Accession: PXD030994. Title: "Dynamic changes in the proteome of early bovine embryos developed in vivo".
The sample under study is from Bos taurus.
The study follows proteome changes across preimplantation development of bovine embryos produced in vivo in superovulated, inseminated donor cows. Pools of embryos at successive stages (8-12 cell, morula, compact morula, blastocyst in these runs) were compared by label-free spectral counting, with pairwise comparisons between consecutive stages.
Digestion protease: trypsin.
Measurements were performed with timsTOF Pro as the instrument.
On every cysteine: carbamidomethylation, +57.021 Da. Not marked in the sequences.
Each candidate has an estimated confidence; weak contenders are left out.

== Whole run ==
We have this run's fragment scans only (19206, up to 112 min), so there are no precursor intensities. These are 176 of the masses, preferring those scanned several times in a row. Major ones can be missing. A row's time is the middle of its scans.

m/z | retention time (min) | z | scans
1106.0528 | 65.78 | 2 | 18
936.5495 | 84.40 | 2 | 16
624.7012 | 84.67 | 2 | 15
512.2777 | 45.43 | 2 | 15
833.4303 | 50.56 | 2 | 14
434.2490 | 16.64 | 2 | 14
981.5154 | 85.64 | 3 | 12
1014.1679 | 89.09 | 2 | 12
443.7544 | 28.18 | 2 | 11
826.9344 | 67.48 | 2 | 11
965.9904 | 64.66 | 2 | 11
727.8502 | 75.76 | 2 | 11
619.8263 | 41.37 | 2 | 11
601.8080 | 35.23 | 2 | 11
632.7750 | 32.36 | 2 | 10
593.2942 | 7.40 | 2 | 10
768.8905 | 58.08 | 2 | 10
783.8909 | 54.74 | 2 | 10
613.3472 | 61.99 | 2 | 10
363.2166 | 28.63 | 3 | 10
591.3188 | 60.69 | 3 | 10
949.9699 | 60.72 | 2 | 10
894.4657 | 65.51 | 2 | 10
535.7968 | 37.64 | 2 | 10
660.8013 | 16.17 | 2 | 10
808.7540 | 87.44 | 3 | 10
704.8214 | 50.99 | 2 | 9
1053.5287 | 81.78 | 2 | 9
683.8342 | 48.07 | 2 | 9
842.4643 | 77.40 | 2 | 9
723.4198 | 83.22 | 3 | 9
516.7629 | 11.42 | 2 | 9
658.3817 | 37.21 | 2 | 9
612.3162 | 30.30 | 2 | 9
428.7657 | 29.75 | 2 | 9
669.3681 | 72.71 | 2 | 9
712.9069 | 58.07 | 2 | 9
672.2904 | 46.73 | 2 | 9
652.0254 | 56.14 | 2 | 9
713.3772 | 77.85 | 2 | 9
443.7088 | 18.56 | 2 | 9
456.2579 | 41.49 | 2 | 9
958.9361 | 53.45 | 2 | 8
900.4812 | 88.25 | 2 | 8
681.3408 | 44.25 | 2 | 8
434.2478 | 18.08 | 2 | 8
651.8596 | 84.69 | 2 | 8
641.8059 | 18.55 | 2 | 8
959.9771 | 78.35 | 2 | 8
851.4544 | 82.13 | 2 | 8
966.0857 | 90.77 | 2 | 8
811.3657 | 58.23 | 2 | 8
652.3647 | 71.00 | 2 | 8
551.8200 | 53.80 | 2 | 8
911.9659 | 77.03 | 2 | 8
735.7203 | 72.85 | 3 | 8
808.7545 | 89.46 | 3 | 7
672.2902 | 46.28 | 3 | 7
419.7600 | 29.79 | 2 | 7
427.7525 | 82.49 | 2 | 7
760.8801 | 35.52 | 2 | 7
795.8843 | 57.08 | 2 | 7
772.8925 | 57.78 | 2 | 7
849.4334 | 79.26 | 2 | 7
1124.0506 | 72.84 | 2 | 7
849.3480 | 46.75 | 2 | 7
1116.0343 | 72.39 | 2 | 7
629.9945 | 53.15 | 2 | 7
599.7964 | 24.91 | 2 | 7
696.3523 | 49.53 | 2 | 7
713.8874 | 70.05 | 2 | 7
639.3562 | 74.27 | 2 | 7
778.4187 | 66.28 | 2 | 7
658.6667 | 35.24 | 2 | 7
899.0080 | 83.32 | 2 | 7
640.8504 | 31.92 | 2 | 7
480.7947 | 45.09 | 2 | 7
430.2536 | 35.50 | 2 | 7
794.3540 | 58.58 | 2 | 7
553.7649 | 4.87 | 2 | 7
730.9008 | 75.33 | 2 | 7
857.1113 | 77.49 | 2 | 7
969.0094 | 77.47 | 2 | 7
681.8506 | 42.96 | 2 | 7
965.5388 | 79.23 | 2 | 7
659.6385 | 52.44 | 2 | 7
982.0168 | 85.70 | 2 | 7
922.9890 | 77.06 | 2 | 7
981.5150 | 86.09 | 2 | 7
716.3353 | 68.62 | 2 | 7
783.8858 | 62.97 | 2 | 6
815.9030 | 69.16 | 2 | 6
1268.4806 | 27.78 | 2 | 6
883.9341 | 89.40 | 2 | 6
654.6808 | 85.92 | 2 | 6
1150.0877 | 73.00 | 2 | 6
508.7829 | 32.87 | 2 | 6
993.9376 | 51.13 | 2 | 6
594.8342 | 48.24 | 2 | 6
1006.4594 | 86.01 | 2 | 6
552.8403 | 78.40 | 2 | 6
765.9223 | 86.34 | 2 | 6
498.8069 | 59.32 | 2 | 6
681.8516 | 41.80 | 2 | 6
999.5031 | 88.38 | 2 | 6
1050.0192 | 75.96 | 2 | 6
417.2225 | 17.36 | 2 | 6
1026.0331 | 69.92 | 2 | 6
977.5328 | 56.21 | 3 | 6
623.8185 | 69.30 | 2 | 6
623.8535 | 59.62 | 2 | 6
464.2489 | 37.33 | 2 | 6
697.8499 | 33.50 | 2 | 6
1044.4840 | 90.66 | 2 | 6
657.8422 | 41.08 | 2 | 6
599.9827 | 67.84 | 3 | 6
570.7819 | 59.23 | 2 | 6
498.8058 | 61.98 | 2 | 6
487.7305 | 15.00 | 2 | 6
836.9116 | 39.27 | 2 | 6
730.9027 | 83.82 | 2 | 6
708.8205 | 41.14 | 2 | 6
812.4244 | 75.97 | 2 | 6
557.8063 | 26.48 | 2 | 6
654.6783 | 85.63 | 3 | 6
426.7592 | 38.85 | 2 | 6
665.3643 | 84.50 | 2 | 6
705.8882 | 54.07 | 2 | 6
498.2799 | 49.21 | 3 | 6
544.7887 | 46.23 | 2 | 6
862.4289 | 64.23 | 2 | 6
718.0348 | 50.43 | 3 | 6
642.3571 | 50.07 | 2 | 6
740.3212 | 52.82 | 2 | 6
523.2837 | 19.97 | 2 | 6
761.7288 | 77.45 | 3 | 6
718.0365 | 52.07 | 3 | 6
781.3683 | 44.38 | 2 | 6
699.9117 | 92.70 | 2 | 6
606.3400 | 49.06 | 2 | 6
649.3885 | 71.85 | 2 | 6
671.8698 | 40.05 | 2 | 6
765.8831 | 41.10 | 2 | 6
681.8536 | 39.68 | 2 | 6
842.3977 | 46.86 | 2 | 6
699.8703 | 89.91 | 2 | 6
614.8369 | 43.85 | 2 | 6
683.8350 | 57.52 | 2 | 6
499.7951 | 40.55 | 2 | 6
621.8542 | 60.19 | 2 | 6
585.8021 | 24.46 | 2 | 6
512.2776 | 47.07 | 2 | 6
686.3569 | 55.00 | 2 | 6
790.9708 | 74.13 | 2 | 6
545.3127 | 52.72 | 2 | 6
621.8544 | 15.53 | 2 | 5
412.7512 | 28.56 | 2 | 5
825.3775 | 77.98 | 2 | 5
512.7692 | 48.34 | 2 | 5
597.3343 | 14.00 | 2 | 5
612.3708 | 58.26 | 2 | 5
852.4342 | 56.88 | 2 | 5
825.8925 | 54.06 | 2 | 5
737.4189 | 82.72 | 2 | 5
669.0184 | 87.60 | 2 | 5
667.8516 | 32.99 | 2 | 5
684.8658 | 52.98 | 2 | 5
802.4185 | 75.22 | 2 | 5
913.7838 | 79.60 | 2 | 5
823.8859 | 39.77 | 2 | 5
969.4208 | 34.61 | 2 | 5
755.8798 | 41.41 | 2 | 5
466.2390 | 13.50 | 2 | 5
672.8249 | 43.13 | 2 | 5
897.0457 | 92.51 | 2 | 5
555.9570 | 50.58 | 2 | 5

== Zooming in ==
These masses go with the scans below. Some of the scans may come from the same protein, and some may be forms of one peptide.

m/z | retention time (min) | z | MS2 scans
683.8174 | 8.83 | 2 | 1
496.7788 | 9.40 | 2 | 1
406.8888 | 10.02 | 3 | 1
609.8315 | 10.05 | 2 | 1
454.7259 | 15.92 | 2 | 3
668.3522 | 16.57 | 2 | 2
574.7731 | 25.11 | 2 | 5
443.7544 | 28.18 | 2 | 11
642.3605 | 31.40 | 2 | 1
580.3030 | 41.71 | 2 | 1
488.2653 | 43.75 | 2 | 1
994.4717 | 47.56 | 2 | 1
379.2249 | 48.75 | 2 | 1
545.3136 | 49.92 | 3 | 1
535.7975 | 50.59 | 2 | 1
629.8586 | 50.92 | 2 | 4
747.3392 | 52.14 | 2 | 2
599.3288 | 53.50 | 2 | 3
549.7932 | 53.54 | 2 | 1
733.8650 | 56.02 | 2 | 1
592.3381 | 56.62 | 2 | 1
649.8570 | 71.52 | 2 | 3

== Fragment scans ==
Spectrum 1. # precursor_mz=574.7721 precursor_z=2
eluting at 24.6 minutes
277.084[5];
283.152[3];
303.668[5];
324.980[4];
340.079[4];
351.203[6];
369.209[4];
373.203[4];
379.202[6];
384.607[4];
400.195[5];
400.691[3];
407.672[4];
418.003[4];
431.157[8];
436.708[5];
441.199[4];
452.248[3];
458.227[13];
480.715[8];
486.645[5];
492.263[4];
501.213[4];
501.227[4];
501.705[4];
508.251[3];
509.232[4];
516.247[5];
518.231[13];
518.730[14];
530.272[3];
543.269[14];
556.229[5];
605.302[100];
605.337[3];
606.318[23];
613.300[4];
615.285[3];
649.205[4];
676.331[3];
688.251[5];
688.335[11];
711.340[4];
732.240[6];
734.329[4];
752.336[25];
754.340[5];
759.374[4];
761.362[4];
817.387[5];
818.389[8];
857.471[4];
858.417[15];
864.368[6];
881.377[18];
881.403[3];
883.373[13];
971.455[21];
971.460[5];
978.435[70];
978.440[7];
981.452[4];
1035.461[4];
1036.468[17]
Candidate: IGPEM[Oxidation]PTMTR [99%]
Protein: Oviduct-specific glycoprotein (OVGP1, Q28042)
What each peak is: 508.251 (y4+); 605.302 (y5+); 752.336 (y6+); 881.377 (y7+); 441.199 (y7++); 978.440 (y8+); 1035.461 (y9+); 518.231 (y9++); 734.329 (y6-H2O+); 817.387 (y7-CH4SO+); 864.368 (y7-NH3+); 480.715 (y8-H2O++); 971.455 (y9-CH4SO+); 509.232 (y9-H2O++); 379.202 (b4-H2O+); 431.157 (internal GPEM[Oxidation]); 518.730 (y9++ 13C)

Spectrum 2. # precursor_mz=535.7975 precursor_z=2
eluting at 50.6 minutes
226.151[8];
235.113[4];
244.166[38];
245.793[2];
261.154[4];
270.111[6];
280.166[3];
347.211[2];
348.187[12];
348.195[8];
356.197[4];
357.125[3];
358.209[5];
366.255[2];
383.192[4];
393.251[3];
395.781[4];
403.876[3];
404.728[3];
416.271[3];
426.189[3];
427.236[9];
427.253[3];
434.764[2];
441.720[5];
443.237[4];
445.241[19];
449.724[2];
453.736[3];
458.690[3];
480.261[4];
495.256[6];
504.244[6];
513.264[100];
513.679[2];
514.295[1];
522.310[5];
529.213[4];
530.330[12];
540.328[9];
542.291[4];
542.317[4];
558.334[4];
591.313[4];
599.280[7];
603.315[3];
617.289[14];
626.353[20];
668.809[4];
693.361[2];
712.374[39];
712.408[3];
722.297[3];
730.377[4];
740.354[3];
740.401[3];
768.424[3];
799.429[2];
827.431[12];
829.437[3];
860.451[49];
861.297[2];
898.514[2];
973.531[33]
Candidate: PLFSLPGDPK [99%]
Protein: Oviduct-specific glycoprotein (OVGP1, Q28042)
What each peak is: 244.166 (y2+); 513.264 (y5+); 626.353 (y6+); 860.451 (y8+); 973.531 (y9+); 358.209 (b3+); 445.241 (b4+); 558.334 (b5+); 712.408 (b7+); 827.431 (b8+); 495.256 (y5-H2O+); 348.187 (y7-H2O++); 427.236 (b4-H2O+); 540.328 (b5-H2O+); 530.330 (a5+); 383.192 (internal LPGD)

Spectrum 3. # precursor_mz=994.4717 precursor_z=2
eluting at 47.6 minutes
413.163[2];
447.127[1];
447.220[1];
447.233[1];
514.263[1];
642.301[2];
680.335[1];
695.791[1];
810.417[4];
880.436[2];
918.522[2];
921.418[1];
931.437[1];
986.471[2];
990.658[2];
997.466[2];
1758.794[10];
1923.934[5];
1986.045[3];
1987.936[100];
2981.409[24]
Candidate: TKPADEEM[Oxidation]LFIYSHYK [90%]
Protein: Acyl-CoA-binding protein (DBI, P07107)
What each peak is: 447.233 (y3+); 810.417 (y6+); 1758.794 (y14+); 642.301 (b6+); 921.418 (b15++); 1987.936 (prec+)

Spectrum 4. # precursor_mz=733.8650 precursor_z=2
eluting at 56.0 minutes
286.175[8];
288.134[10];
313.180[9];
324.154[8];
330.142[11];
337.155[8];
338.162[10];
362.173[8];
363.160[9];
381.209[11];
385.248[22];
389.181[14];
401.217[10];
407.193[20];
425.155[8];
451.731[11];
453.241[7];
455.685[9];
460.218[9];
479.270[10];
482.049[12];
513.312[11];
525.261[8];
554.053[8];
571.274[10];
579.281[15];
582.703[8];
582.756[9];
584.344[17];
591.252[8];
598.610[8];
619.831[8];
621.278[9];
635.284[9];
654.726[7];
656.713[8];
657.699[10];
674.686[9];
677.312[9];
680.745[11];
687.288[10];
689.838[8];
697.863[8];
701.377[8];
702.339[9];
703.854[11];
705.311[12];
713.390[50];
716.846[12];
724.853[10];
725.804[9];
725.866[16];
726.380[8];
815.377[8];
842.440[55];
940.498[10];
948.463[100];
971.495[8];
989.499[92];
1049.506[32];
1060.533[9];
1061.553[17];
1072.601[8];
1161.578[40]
Candidate: AAYTAFEEAQLPR [99%]
Protein: Coiled-coil domain-containing protein 124 (CCDC124, Q2TBV6)
What each peak is: 385.248 (y3+); 513.312 (y4+); 584.344 (y5+); 713.390 (y6+); 842.440 (y7+); 989.499 (y8+); 1060.533 (y9+); 1161.578 (y10+); 407.193 (b4+); 971.495 (y8-H2O+); 689.838 (y12-NH3++); 288.134 (b3-H2O+); 389.181 (b4-H2O+); 460.218 (b5-H2O+); 724.853 (prec-H2O++)

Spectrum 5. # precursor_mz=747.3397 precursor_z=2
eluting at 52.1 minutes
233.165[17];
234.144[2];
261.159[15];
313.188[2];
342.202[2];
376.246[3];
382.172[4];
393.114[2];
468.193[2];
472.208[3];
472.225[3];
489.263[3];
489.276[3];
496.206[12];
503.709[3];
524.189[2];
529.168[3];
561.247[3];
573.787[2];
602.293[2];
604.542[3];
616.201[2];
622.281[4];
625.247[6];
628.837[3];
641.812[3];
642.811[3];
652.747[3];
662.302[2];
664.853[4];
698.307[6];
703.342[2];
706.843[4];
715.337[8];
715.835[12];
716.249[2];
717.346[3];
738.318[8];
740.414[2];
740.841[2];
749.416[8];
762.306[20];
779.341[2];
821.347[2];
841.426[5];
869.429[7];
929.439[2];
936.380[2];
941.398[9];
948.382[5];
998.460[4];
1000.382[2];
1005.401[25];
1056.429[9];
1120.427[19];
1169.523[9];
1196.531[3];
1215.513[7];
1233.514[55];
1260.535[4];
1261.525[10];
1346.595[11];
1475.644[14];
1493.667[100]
Candidate: FILDGWHEM[Oxidation]DSK [99%]
Protein: Hydroxyacyl-coenzyme A dehydrogenase, mitochondrial (HADH, F1N338)
What each peak is: 234.144 (y2+); 496.206 (y4+); 625.247 (y5+); 762.306 (y6+); 948.382 (y7+); 1005.401 (y8+); 1120.427 (y9+); 1233.514 (y10+); 1346.595 (y11+); 261.159 (b2+); 489.276 (b4+); 869.429 (b7+); 998.460 (b8+); 1260.535 (b10+); 561.247 (y5-CH4SO+); 698.307 (y6-CH4SO+); 1056.429 (y9-CH4SO+); 1169.523 (y10-CH4SO+); 1215.513 (y10-H2O+); 1196.531 (b10-CH4SO+); 233.165 (a2+); 841.426 (a7+); 715.337 (prec-CH4SO++); 1493.667 (prec+); 342.202 (internal ILD); 529.168 (internal HEM[Oxidation]D); 715.835 (prec-CH4SO++ 13C)

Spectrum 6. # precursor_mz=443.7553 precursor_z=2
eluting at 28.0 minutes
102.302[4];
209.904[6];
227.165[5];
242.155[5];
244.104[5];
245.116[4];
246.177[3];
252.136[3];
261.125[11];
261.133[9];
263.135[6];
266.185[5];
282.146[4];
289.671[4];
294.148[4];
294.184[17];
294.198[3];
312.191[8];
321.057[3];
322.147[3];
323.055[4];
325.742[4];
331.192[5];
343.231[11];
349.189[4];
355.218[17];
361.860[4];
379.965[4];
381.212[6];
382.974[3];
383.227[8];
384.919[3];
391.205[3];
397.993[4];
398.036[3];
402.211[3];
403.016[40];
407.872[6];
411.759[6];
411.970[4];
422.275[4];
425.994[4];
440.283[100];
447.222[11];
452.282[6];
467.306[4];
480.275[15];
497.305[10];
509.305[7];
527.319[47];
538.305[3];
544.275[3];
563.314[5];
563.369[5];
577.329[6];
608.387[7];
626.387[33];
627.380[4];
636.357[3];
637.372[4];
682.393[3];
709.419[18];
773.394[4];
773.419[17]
Candidate: LM[Oxidation]VSPPVK [99%]
Protein: Protein-arginine deiminase (PADI6, A0AAA9TGP5)
What each peak is: 246.177 (y2+); 343.231 (y3+); 440.283 (y4+); 527.319 (y5+); 626.387 (y6+); 773.419 (y7+); 261.125 (b2+); 447.222 (b4+); 544.275 (b5+); 422.275 (y4-H2O+); 509.305 (y5-H2O+); 709.419 (y7-CH4SO+); 383.227 (b4-CH4SO+); 480.275 (b5-CH4SO+); 577.329 (b6-CH4SO+); 381.212 (internal VSPP)

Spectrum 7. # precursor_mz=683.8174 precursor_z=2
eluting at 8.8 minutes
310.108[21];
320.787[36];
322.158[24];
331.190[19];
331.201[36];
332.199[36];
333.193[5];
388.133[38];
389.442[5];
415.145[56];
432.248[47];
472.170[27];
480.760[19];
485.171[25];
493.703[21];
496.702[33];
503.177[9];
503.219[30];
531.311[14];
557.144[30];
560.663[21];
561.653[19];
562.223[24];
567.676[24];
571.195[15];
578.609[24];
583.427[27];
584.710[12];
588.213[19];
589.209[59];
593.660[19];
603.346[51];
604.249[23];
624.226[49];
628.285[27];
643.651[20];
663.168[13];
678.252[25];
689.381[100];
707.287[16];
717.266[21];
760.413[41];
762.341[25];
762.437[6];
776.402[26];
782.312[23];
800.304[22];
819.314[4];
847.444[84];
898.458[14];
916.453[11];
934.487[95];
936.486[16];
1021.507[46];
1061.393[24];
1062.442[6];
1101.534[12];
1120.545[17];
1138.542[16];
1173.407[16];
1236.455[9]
Candidate: ETDSSSASAVTPSK [99%]
Protein: Ubiquitin carboxyl-terminal hydrolase 14 (USP14, Q0IIF7)
What each peak is: 331.201 (y3+); 432.248 (y4+); 531.311 (y5+); 689.381 (y7+); 760.413 (y8+); 847.444 (y9+); 934.487 (y10+); 1021.507 (y11+); 678.252 (b7+); 916.453 (y10-H2O+); 415.145 (b4-H2O+); 589.209 (b6-H2O+)

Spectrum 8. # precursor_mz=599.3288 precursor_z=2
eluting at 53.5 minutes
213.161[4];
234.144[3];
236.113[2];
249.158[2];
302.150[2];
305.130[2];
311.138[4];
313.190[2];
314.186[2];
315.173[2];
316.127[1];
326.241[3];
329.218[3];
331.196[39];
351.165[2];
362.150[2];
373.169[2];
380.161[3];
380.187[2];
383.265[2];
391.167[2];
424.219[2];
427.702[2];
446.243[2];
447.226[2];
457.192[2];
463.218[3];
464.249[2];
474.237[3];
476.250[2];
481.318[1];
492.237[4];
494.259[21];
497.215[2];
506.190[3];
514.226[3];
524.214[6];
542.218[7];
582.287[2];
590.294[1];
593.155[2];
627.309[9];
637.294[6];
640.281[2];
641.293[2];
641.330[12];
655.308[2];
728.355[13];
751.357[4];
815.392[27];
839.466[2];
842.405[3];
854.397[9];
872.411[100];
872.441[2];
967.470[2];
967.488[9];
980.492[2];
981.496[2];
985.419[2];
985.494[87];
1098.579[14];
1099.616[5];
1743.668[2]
Candidate: VLIGSSFYPSK [99%]
Protein: Protein-arginine deiminase (PADI6, A0AAA9TGP5)
What each peak is: 234.144 (y2+); 331.196 (y3+); 494.259 (y4+); 641.330 (y5+); 728.355 (y6+); 815.392 (y7+); 872.411 (y8+); 985.494 (y9+); 1098.579 (y10+); 213.161 (b2+); 326.241 (b3+); 383.265 (b4+); 313.190 (y3-H2O+); 476.250 (y4-H2O+); 854.397 (y8-H2O+); 427.702 (y8-H2O++); 967.488 (y9-H2O+); 311.138 (internal FY)

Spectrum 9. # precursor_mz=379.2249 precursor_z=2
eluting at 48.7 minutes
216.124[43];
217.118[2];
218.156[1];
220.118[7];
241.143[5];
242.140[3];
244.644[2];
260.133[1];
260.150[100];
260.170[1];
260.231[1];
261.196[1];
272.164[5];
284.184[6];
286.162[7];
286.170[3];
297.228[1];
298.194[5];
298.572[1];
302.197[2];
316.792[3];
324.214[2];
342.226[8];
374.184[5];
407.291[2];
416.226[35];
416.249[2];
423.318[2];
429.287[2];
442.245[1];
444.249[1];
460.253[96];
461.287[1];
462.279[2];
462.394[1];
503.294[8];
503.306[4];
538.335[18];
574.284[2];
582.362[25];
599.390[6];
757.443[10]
Candidate: GRKPGSR [60%] or something else [40%]
Protein: Methyl-CpG binding domain protein 6 (MBD6, E1BBH8), if the peptide is right
What each peak is: 416.226 (y4+); 342.226 (b3+); 324.214 (b3-H2O+); 757.443 (prec+)

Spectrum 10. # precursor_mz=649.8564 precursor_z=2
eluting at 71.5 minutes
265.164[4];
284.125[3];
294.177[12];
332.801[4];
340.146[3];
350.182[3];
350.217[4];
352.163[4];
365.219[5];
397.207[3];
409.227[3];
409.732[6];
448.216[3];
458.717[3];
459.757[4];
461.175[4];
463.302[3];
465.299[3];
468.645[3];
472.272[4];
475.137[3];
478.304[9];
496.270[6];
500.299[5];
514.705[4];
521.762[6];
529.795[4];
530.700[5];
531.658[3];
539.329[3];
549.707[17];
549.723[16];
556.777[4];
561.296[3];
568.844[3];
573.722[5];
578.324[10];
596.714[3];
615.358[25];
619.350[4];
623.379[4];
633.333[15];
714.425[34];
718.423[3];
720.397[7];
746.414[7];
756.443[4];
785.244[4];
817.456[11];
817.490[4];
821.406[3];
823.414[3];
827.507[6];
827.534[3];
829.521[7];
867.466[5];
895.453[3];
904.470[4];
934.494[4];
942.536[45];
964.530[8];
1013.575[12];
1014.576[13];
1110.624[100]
Candidate: TSPADLVHLAFK [99%]
Protein: Tubulin-specific chaperone D (TBCD, Q28205)
What each peak is: 294.177 (y2+); 365.219 (y3+); 478.304 (y4+); 615.358 (y5+); 714.425 (y6+); 827.507 (y7+); 942.536 (y8+); 1013.575 (y9+); 1110.624 (y10+); 821.406 (b8+); 934.494 (b9+); 350.217 (internal LVH); 397.207 (internal PADL); 463.302 (internal LVHL); 496.270 (internal PADLV); 633.333 (internal PADLVH); 1014.576 (y9+ 13C)

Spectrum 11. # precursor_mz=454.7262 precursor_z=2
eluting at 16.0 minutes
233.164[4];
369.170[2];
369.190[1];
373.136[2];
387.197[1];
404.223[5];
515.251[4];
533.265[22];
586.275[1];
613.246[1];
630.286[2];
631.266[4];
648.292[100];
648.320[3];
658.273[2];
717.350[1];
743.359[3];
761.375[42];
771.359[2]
Candidate: FIDASNKN [75%] or something else [25%]
Protein: Ankyrin repeat and SAM domain-containing protein 1A (ANKS1A, A0A3Q1MSQ6), if the peptide is right
What each peak is: 533.265 (y5+); 761.375 (y7+); 648.292 (b6+); 515.251 (y5-H2O+); 743.359 (y7-H2O+); 630.286 (b6-H2O+); 631.266 (b6-NH3+); 233.164 (a2+)

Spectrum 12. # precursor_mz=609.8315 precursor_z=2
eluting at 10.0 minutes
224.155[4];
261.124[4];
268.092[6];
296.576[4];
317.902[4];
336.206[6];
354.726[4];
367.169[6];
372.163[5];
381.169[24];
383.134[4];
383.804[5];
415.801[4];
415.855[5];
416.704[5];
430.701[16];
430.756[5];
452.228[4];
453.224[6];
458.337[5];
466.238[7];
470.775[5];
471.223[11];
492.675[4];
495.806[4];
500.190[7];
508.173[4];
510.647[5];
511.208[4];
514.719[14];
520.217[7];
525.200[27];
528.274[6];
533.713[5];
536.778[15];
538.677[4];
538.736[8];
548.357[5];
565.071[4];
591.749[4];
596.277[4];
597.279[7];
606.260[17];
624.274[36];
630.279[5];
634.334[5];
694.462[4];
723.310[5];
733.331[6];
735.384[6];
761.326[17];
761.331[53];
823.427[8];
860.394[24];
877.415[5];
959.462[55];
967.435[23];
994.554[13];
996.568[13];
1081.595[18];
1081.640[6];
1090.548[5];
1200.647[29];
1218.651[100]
Candidate: HSGQDVHVVLK [99%]
Protein: NSFL1 cofactor p47 (NSFL1C, Q3SZC4)
What each peak is: 458.337 (y4+); 694.462 (y6+); 994.554 (y9+); 1081.595 (y10+); 525.200 (b5+); 624.274 (b6+); 761.331 (b7+); 381.169 (b7++); 860.394 (b8+); 430.701 (b8++); 959.462 (b9+); 536.778 (b10++); 508.173 (b5-NH3+); 606.260 (b6-H2O+); 372.163 (b7-H2O++); 528.274 (b10-NH3++); 596.277 (a6+); 733.331 (a7+); 1218.651 (prec+)

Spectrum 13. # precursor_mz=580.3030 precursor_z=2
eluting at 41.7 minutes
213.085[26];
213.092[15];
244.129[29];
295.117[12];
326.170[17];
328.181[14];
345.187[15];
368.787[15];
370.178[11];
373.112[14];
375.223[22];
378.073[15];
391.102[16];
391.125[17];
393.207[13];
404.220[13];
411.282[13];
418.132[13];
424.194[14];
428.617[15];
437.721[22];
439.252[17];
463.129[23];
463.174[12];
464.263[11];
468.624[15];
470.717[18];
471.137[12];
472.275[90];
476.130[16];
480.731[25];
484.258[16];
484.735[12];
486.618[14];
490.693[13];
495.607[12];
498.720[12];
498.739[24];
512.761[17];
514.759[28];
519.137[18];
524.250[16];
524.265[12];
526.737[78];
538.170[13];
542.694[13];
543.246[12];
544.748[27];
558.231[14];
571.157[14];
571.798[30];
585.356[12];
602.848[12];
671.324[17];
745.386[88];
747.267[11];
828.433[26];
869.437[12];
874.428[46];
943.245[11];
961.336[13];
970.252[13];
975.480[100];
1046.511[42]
Candidate: LATECLPLDK [99%]
Protein: tRNA methyltransferase 10 homolog C (TRMT10C, Q2KI45)
What each peak is: 375.223 (y3+); 472.275 (y4+); 585.356 (y5+); 745.386 (y6+); 874.428 (y7+); 437.721 (y7++); 975.480 (y8+); 1046.511 (y9+); 244.129 (y2-H2O+); 514.759 (y9-H2O++); 326.170 (internal PLD); 391.125 (internal TEC); 439.252 (internal LPLD); 484.258 (internal CLPL)

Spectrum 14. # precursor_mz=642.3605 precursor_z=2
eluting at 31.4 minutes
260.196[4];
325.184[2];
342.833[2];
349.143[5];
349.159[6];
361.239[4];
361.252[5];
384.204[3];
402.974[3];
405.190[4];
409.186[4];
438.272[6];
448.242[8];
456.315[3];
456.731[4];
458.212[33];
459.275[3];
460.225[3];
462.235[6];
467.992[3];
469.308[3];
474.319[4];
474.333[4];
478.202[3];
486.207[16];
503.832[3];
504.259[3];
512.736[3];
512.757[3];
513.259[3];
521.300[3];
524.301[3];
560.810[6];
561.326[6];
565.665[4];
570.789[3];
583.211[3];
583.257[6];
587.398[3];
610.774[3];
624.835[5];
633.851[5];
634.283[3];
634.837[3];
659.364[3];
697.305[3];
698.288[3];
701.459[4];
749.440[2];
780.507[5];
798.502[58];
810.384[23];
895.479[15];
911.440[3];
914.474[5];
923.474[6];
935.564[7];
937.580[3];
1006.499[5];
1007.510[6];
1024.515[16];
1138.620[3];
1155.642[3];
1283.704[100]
Candidate: YGQHPNIITLK [99%]
Protein: Ribosomal protein S6 kinase (RPS6KA1, A0AAA9SJ92)
What each peak is: 260.196 (y2+); 361.239 (y3+); 474.333 (y4+); 587.398 (y5+); 701.459 (y6+); 798.502 (y7+); 935.564 (y8+); 349.143 (b3+); 486.207 (b4+); 583.257 (b5+); 697.305 (b6+); 349.159 (b6++); 810.384 (b7+); 923.474 (b8+); 462.235 (b8++); 1024.515 (b9+); 512.757 (b9++); 456.315 (y4-H2O+); 780.507 (y7-H2O+); 459.275 (y8-H2O++); 1006.499 (b9-H2O+); 1007.510 (b9-NH3+); 504.259 (b9-NH3++); 458.212 (a4+); 895.479 (a8+); 633.851 (prec-NH3++); 1283.704 (prec+); 325.184 (internal PNI); 438.272 (internal PNII); 513.259 (b9++ 13C)

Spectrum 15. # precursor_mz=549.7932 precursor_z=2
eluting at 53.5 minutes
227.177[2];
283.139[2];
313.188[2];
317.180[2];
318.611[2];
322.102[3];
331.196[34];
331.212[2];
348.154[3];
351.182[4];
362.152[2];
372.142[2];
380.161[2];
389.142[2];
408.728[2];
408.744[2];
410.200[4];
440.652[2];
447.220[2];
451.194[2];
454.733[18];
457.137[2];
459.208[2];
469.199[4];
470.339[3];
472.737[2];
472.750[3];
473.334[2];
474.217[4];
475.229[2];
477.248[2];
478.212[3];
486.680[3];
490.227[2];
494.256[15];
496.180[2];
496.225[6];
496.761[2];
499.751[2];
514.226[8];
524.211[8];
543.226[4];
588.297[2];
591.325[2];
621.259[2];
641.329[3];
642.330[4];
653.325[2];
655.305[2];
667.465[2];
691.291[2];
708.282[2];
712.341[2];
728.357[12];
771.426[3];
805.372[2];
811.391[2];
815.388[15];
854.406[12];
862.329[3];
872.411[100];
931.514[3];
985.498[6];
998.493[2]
Compared with scan 8, the neutral mass is about 99.07 Da lighter. Recurring here: that scan's y3+, y4+, y5+, y6+, y7+, y8+ and y9+. Moved by the same mass: scan 8's b3+ to 227.177 (b2+ here).
Candidate: LIGSSFYPSK [99%]
Protein: Protein-arginine deiminase (PADI6, A0AAA9TGP5)
What each peak is: 331.196 (y3+); 494.256 (y4+); 641.329 (y5+); 728.357 (y6+); 815.388 (y7+); 872.411 (y8+); 985.498 (y9+); 227.177 (b2+); 313.188 (y3-H2O+); 854.406 (y8-H2O+); 348.154 (internal YPS)

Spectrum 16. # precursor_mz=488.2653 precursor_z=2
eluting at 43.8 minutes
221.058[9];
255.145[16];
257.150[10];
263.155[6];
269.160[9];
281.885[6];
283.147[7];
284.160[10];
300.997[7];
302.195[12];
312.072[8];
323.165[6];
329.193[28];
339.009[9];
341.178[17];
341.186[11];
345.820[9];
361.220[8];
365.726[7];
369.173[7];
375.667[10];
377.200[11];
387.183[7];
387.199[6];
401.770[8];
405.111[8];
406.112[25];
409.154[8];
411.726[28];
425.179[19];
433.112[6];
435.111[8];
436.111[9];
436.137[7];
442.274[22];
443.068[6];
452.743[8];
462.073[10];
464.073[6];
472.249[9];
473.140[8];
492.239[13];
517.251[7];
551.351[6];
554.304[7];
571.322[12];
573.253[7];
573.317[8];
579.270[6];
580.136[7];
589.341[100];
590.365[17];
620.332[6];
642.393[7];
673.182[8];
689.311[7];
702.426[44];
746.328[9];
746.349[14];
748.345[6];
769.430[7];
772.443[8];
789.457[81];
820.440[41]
Candidate: GESLFLGPR [99%]
Protein: Tumor-associated calcium signal transducer 2 (TACSTD2, F1MSN2)
What each peak is: 329.193 (y3+); 442.274 (y4+); 589.341 (y5+); 702.426 (y6+); 789.457 (y7+); 387.183 (b4+); 255.145 (y2-NH3+); 369.173 (b4-H2O+)

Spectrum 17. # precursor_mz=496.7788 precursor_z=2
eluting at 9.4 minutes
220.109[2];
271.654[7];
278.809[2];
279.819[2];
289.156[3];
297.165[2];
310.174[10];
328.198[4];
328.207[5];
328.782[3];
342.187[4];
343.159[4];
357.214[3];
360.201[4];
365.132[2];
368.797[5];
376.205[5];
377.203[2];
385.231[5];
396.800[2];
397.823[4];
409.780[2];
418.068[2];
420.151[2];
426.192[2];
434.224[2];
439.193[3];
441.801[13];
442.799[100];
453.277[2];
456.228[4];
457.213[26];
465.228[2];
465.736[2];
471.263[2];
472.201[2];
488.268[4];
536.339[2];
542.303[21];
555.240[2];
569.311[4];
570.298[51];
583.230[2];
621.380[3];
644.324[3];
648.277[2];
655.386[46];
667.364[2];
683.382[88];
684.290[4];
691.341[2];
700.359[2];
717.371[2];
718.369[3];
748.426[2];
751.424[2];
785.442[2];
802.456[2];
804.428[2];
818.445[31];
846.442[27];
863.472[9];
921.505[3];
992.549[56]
Candidate: ANRDLIYK [99%]
Protein: Catenin alpha-1 (CTNNA1, Q3MHM6)
What each peak is: 310.174 (y2+); 536.339 (y4+); 921.505 (y7+); 342.187 (b3+); 457.213 (b4+); 570.298 (b5+); 683.382 (b6+); 846.442 (b7+); 220.109 (b4-H2O++); 542.303 (a5+); 655.386 (a6+); 818.445 (a7+); 488.268 (prec-NH3++); 992.549 (prec+)

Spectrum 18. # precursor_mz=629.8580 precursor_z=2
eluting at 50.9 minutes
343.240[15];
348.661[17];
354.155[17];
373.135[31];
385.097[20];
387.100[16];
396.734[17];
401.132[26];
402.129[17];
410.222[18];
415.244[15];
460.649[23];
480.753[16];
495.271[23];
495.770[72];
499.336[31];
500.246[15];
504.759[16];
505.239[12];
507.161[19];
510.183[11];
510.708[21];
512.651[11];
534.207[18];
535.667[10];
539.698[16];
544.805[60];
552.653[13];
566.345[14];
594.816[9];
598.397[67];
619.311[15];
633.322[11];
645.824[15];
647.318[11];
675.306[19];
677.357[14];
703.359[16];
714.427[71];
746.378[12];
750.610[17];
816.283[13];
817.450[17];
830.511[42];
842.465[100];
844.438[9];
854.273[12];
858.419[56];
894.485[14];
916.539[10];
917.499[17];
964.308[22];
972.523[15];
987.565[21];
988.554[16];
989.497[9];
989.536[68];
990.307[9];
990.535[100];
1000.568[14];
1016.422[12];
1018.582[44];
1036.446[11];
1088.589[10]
Candidate: GIVFEDVRVPK [98%]
Protein: Medium-chain specific acyl-CoA dehydrogenase, mitochondrial (ACADM, Q3SZB4)
What each peak is: 343.240 (y3+); 499.336 (y4+); 598.397 (y5+); 842.465 (y7+); 989.536 (y8+); 495.271 (y8++); 1088.589 (y9+); 544.805 (y9++); 972.523 (y8-NH3+); 500.246 (internal EDVR)

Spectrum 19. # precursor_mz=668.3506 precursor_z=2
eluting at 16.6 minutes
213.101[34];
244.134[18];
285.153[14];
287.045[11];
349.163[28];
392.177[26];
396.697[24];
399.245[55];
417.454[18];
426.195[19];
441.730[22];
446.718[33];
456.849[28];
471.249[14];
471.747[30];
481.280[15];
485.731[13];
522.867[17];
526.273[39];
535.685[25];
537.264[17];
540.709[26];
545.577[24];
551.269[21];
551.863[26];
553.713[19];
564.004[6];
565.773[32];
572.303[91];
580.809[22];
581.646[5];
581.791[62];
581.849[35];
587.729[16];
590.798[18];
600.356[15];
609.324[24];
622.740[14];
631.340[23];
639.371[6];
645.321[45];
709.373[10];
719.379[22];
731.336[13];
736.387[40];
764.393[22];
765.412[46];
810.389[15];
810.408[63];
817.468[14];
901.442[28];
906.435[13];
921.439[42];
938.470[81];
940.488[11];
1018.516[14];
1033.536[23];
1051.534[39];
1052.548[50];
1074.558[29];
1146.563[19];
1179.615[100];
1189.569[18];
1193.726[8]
Candidate: GVQLQTHPNVDK [99%]
Protein: Coatomer subunit delta (ARCN1, P53619)
What each peak is: 572.303 (y5+); 709.373 (y6+); 810.408 (y7+); 938.470 (y8+); 1051.534 (y9+); 526.273 (y9++); 1179.615 (y10+); 285.153 (b3+); 764.393 (b7+); 1074.558 (b10+); 1189.569 (b11+); 244.134 (y2-H2O+); 396.697 (y7-H2O++); 921.439 (y8-NH3+); 1033.536 (y9-H2O+); 581.791 (y10-NH3++); 631.340 (y11-NH3++); 609.324 (b6-H2O+); 349.163 (internal HPN); 426.195 (internal PNVD)

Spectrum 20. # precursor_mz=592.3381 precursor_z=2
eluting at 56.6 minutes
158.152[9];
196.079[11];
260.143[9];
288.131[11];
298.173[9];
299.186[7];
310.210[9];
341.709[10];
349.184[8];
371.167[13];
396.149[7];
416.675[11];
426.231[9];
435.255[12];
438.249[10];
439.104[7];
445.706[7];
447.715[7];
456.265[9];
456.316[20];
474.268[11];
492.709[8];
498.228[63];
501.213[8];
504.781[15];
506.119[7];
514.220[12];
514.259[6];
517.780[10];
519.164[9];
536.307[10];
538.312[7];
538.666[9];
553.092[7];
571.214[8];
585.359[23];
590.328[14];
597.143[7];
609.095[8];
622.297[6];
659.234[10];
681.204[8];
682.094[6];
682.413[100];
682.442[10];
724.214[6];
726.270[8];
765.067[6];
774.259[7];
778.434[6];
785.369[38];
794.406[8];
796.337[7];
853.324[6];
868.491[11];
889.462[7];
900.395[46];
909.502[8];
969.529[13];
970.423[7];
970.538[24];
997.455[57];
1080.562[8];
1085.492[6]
Candidate: ITTWPEPIVK [99%]
Protein: Phosphatidylethanolamine binding protein 4 (PEBP4, A0A3Q1LH52)
What each peak is: 456.316 (y4+); 585.359 (y5+); 682.413 (y6+); 341.709 (y6++); 868.491 (y7+); 969.529 (y8+); 426.231 (y7-NH3++); 298.173 (b3-H2O+); 310.210 (internal PIV); 536.307 (internal PEPIV)

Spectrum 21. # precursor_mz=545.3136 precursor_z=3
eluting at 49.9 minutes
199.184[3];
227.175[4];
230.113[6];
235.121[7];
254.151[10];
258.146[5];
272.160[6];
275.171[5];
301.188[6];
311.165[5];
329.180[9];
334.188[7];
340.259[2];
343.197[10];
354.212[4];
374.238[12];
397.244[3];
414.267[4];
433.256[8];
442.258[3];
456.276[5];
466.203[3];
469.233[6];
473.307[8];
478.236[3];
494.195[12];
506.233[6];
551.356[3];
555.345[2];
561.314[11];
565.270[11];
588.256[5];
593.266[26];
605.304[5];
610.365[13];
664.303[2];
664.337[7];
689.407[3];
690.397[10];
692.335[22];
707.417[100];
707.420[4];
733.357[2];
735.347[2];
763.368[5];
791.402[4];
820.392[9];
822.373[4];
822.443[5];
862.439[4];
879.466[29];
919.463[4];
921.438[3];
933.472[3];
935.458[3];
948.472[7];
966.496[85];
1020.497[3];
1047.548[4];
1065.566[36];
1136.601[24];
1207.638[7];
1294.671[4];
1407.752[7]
Candidate: LLLSAAVSGDPHVVQK [99%]
Protein: Oviduct-specific glycoprotein (OVGP1, Q28042)
What each peak is: 275.171 (y2+); 374.238 (y3+); 473.307 (y4+); 610.365 (y5+); 707.420 (y6+); 354.212 (y6++); 822.443 (y7+); 879.466 (y8+); 966.496 (y9+); 1065.566 (y10+); 1136.601 (y11+); 1207.638 (y12+); 1294.671 (y13+); 1407.752 (y14+); 227.175 (b2+); 340.259 (b3+); 258.146 (y2-NH3+); 456.276 (y4-NH3+); 690.397 (y6-NH3+); 862.439 (y8-NH3+); 1047.548 (y10-H2O+); 551.356 (b6-H2O+); 230.113 (internal SAA); 254.151 (internal LSA-H2O); 272.160 (internal LSA); 329.180 (internal SAAV); 334.188 (internal PHV); 343.197 (internal LSAA); 433.256 (internal PHVV); 561.314 (internal PHVVQ)

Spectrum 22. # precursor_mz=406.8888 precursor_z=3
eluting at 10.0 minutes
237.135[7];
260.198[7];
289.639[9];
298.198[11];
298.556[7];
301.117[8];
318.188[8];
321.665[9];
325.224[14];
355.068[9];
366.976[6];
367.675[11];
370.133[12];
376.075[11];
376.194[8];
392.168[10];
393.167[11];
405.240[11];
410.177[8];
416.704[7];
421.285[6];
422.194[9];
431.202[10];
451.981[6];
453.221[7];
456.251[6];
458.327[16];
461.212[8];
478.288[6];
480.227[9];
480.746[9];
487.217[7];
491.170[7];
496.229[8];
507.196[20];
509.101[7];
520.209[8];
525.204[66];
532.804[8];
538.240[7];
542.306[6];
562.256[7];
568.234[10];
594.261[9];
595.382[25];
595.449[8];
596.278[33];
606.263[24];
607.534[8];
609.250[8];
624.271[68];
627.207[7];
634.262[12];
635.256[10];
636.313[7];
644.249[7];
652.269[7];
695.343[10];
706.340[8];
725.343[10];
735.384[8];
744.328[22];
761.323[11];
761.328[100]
The same neutral mass as scan 12, at another charge and at about the same time. The peaks in common include that scan's b5+, b6+, b7+ and y4+.
Candidate: HSGQDVHVVLK [99%]
Protein: NSFL1 cofactor p47 (NSFL1C, Q3SZC4)
What each peak is: 260.198 (y2+); 458.327 (y4+); 595.382 (y5+); 298.198 (y5++); 405.240 (y7++); 410.177 (b4+); 525.204 (b5+); 624.271 (b6+); 761.328 (b7+); 480.227 (b9++); 392.168 (b4-H2O+); 507.196 (b5-H2O+); 606.263 (b6-H2O+); 422.194 (b8-NH3++); 596.278 (a6+); 237.135 (internal VH)

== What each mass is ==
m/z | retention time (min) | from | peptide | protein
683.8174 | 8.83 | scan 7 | ETDSSSASAVTPSK | USP14
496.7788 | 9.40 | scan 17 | ANRDLIYK | CTNNA1
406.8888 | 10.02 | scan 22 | HSGQDVHVVLK | NSFL1C
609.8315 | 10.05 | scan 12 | HSGQDVHVVLK | NSFL1C
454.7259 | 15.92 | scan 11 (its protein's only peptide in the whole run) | FIDASNKN (uncertain) | ANKS1A, if the peptide is right (rests on one peptide)
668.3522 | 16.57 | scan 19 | GVQLQTHPNVDK | ARCN1
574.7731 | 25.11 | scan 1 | IGPEM[Oxidation]PTMTR | OVGP1
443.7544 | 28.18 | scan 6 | LM[Oxidation]VSPPVK | PADI6
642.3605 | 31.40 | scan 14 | YGQHPNIITLK | RPS6KA1
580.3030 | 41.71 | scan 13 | LATECLPLDK | TRMT10C
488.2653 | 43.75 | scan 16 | GESLFLGPR | TACSTD2
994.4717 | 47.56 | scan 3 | TKPADEEM[Oxidation]LFIYSHYK | DBI
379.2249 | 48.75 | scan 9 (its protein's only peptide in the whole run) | GRKPGSR (uncertain) | MBD6, if the peptide is right (rests on one peptide)
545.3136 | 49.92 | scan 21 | LLLSAAVSGDPHVVQK | OVGP1
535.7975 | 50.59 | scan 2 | PLFSLPGDPK | OVGP1
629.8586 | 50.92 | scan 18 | GIVFEDVRVPK | ACADM
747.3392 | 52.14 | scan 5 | FILDGWHEM[Oxidation]DSK | HADH
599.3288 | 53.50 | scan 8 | VLIGSSFYPSK | PADI6
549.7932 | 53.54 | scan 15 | LIGSSFYPSK | PADI6
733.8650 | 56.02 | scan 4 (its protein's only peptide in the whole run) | AAYTAFEEAQLPR | CCDC124 (rests on one peptide)
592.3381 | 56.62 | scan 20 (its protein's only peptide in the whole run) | ITTWPEPIVK | PEBP4 (rests on one peptide)
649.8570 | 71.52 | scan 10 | TSPADLVHLAFK | TBCD

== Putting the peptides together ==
- Scans 1, 2 and 21: 3 peptides of Oviduct-specific glycoprotein (OVGP1, Q28042). These scans cover residues 176-191, 225-234 and 403-412 of its 537 residues.
- Scans 6, 8 and 15: 3 peptides of Protein-arginine deiminase (PADI6, A0AAA9TGP5). These scans cover residues 413-420 and 431-441 of its 688 residues.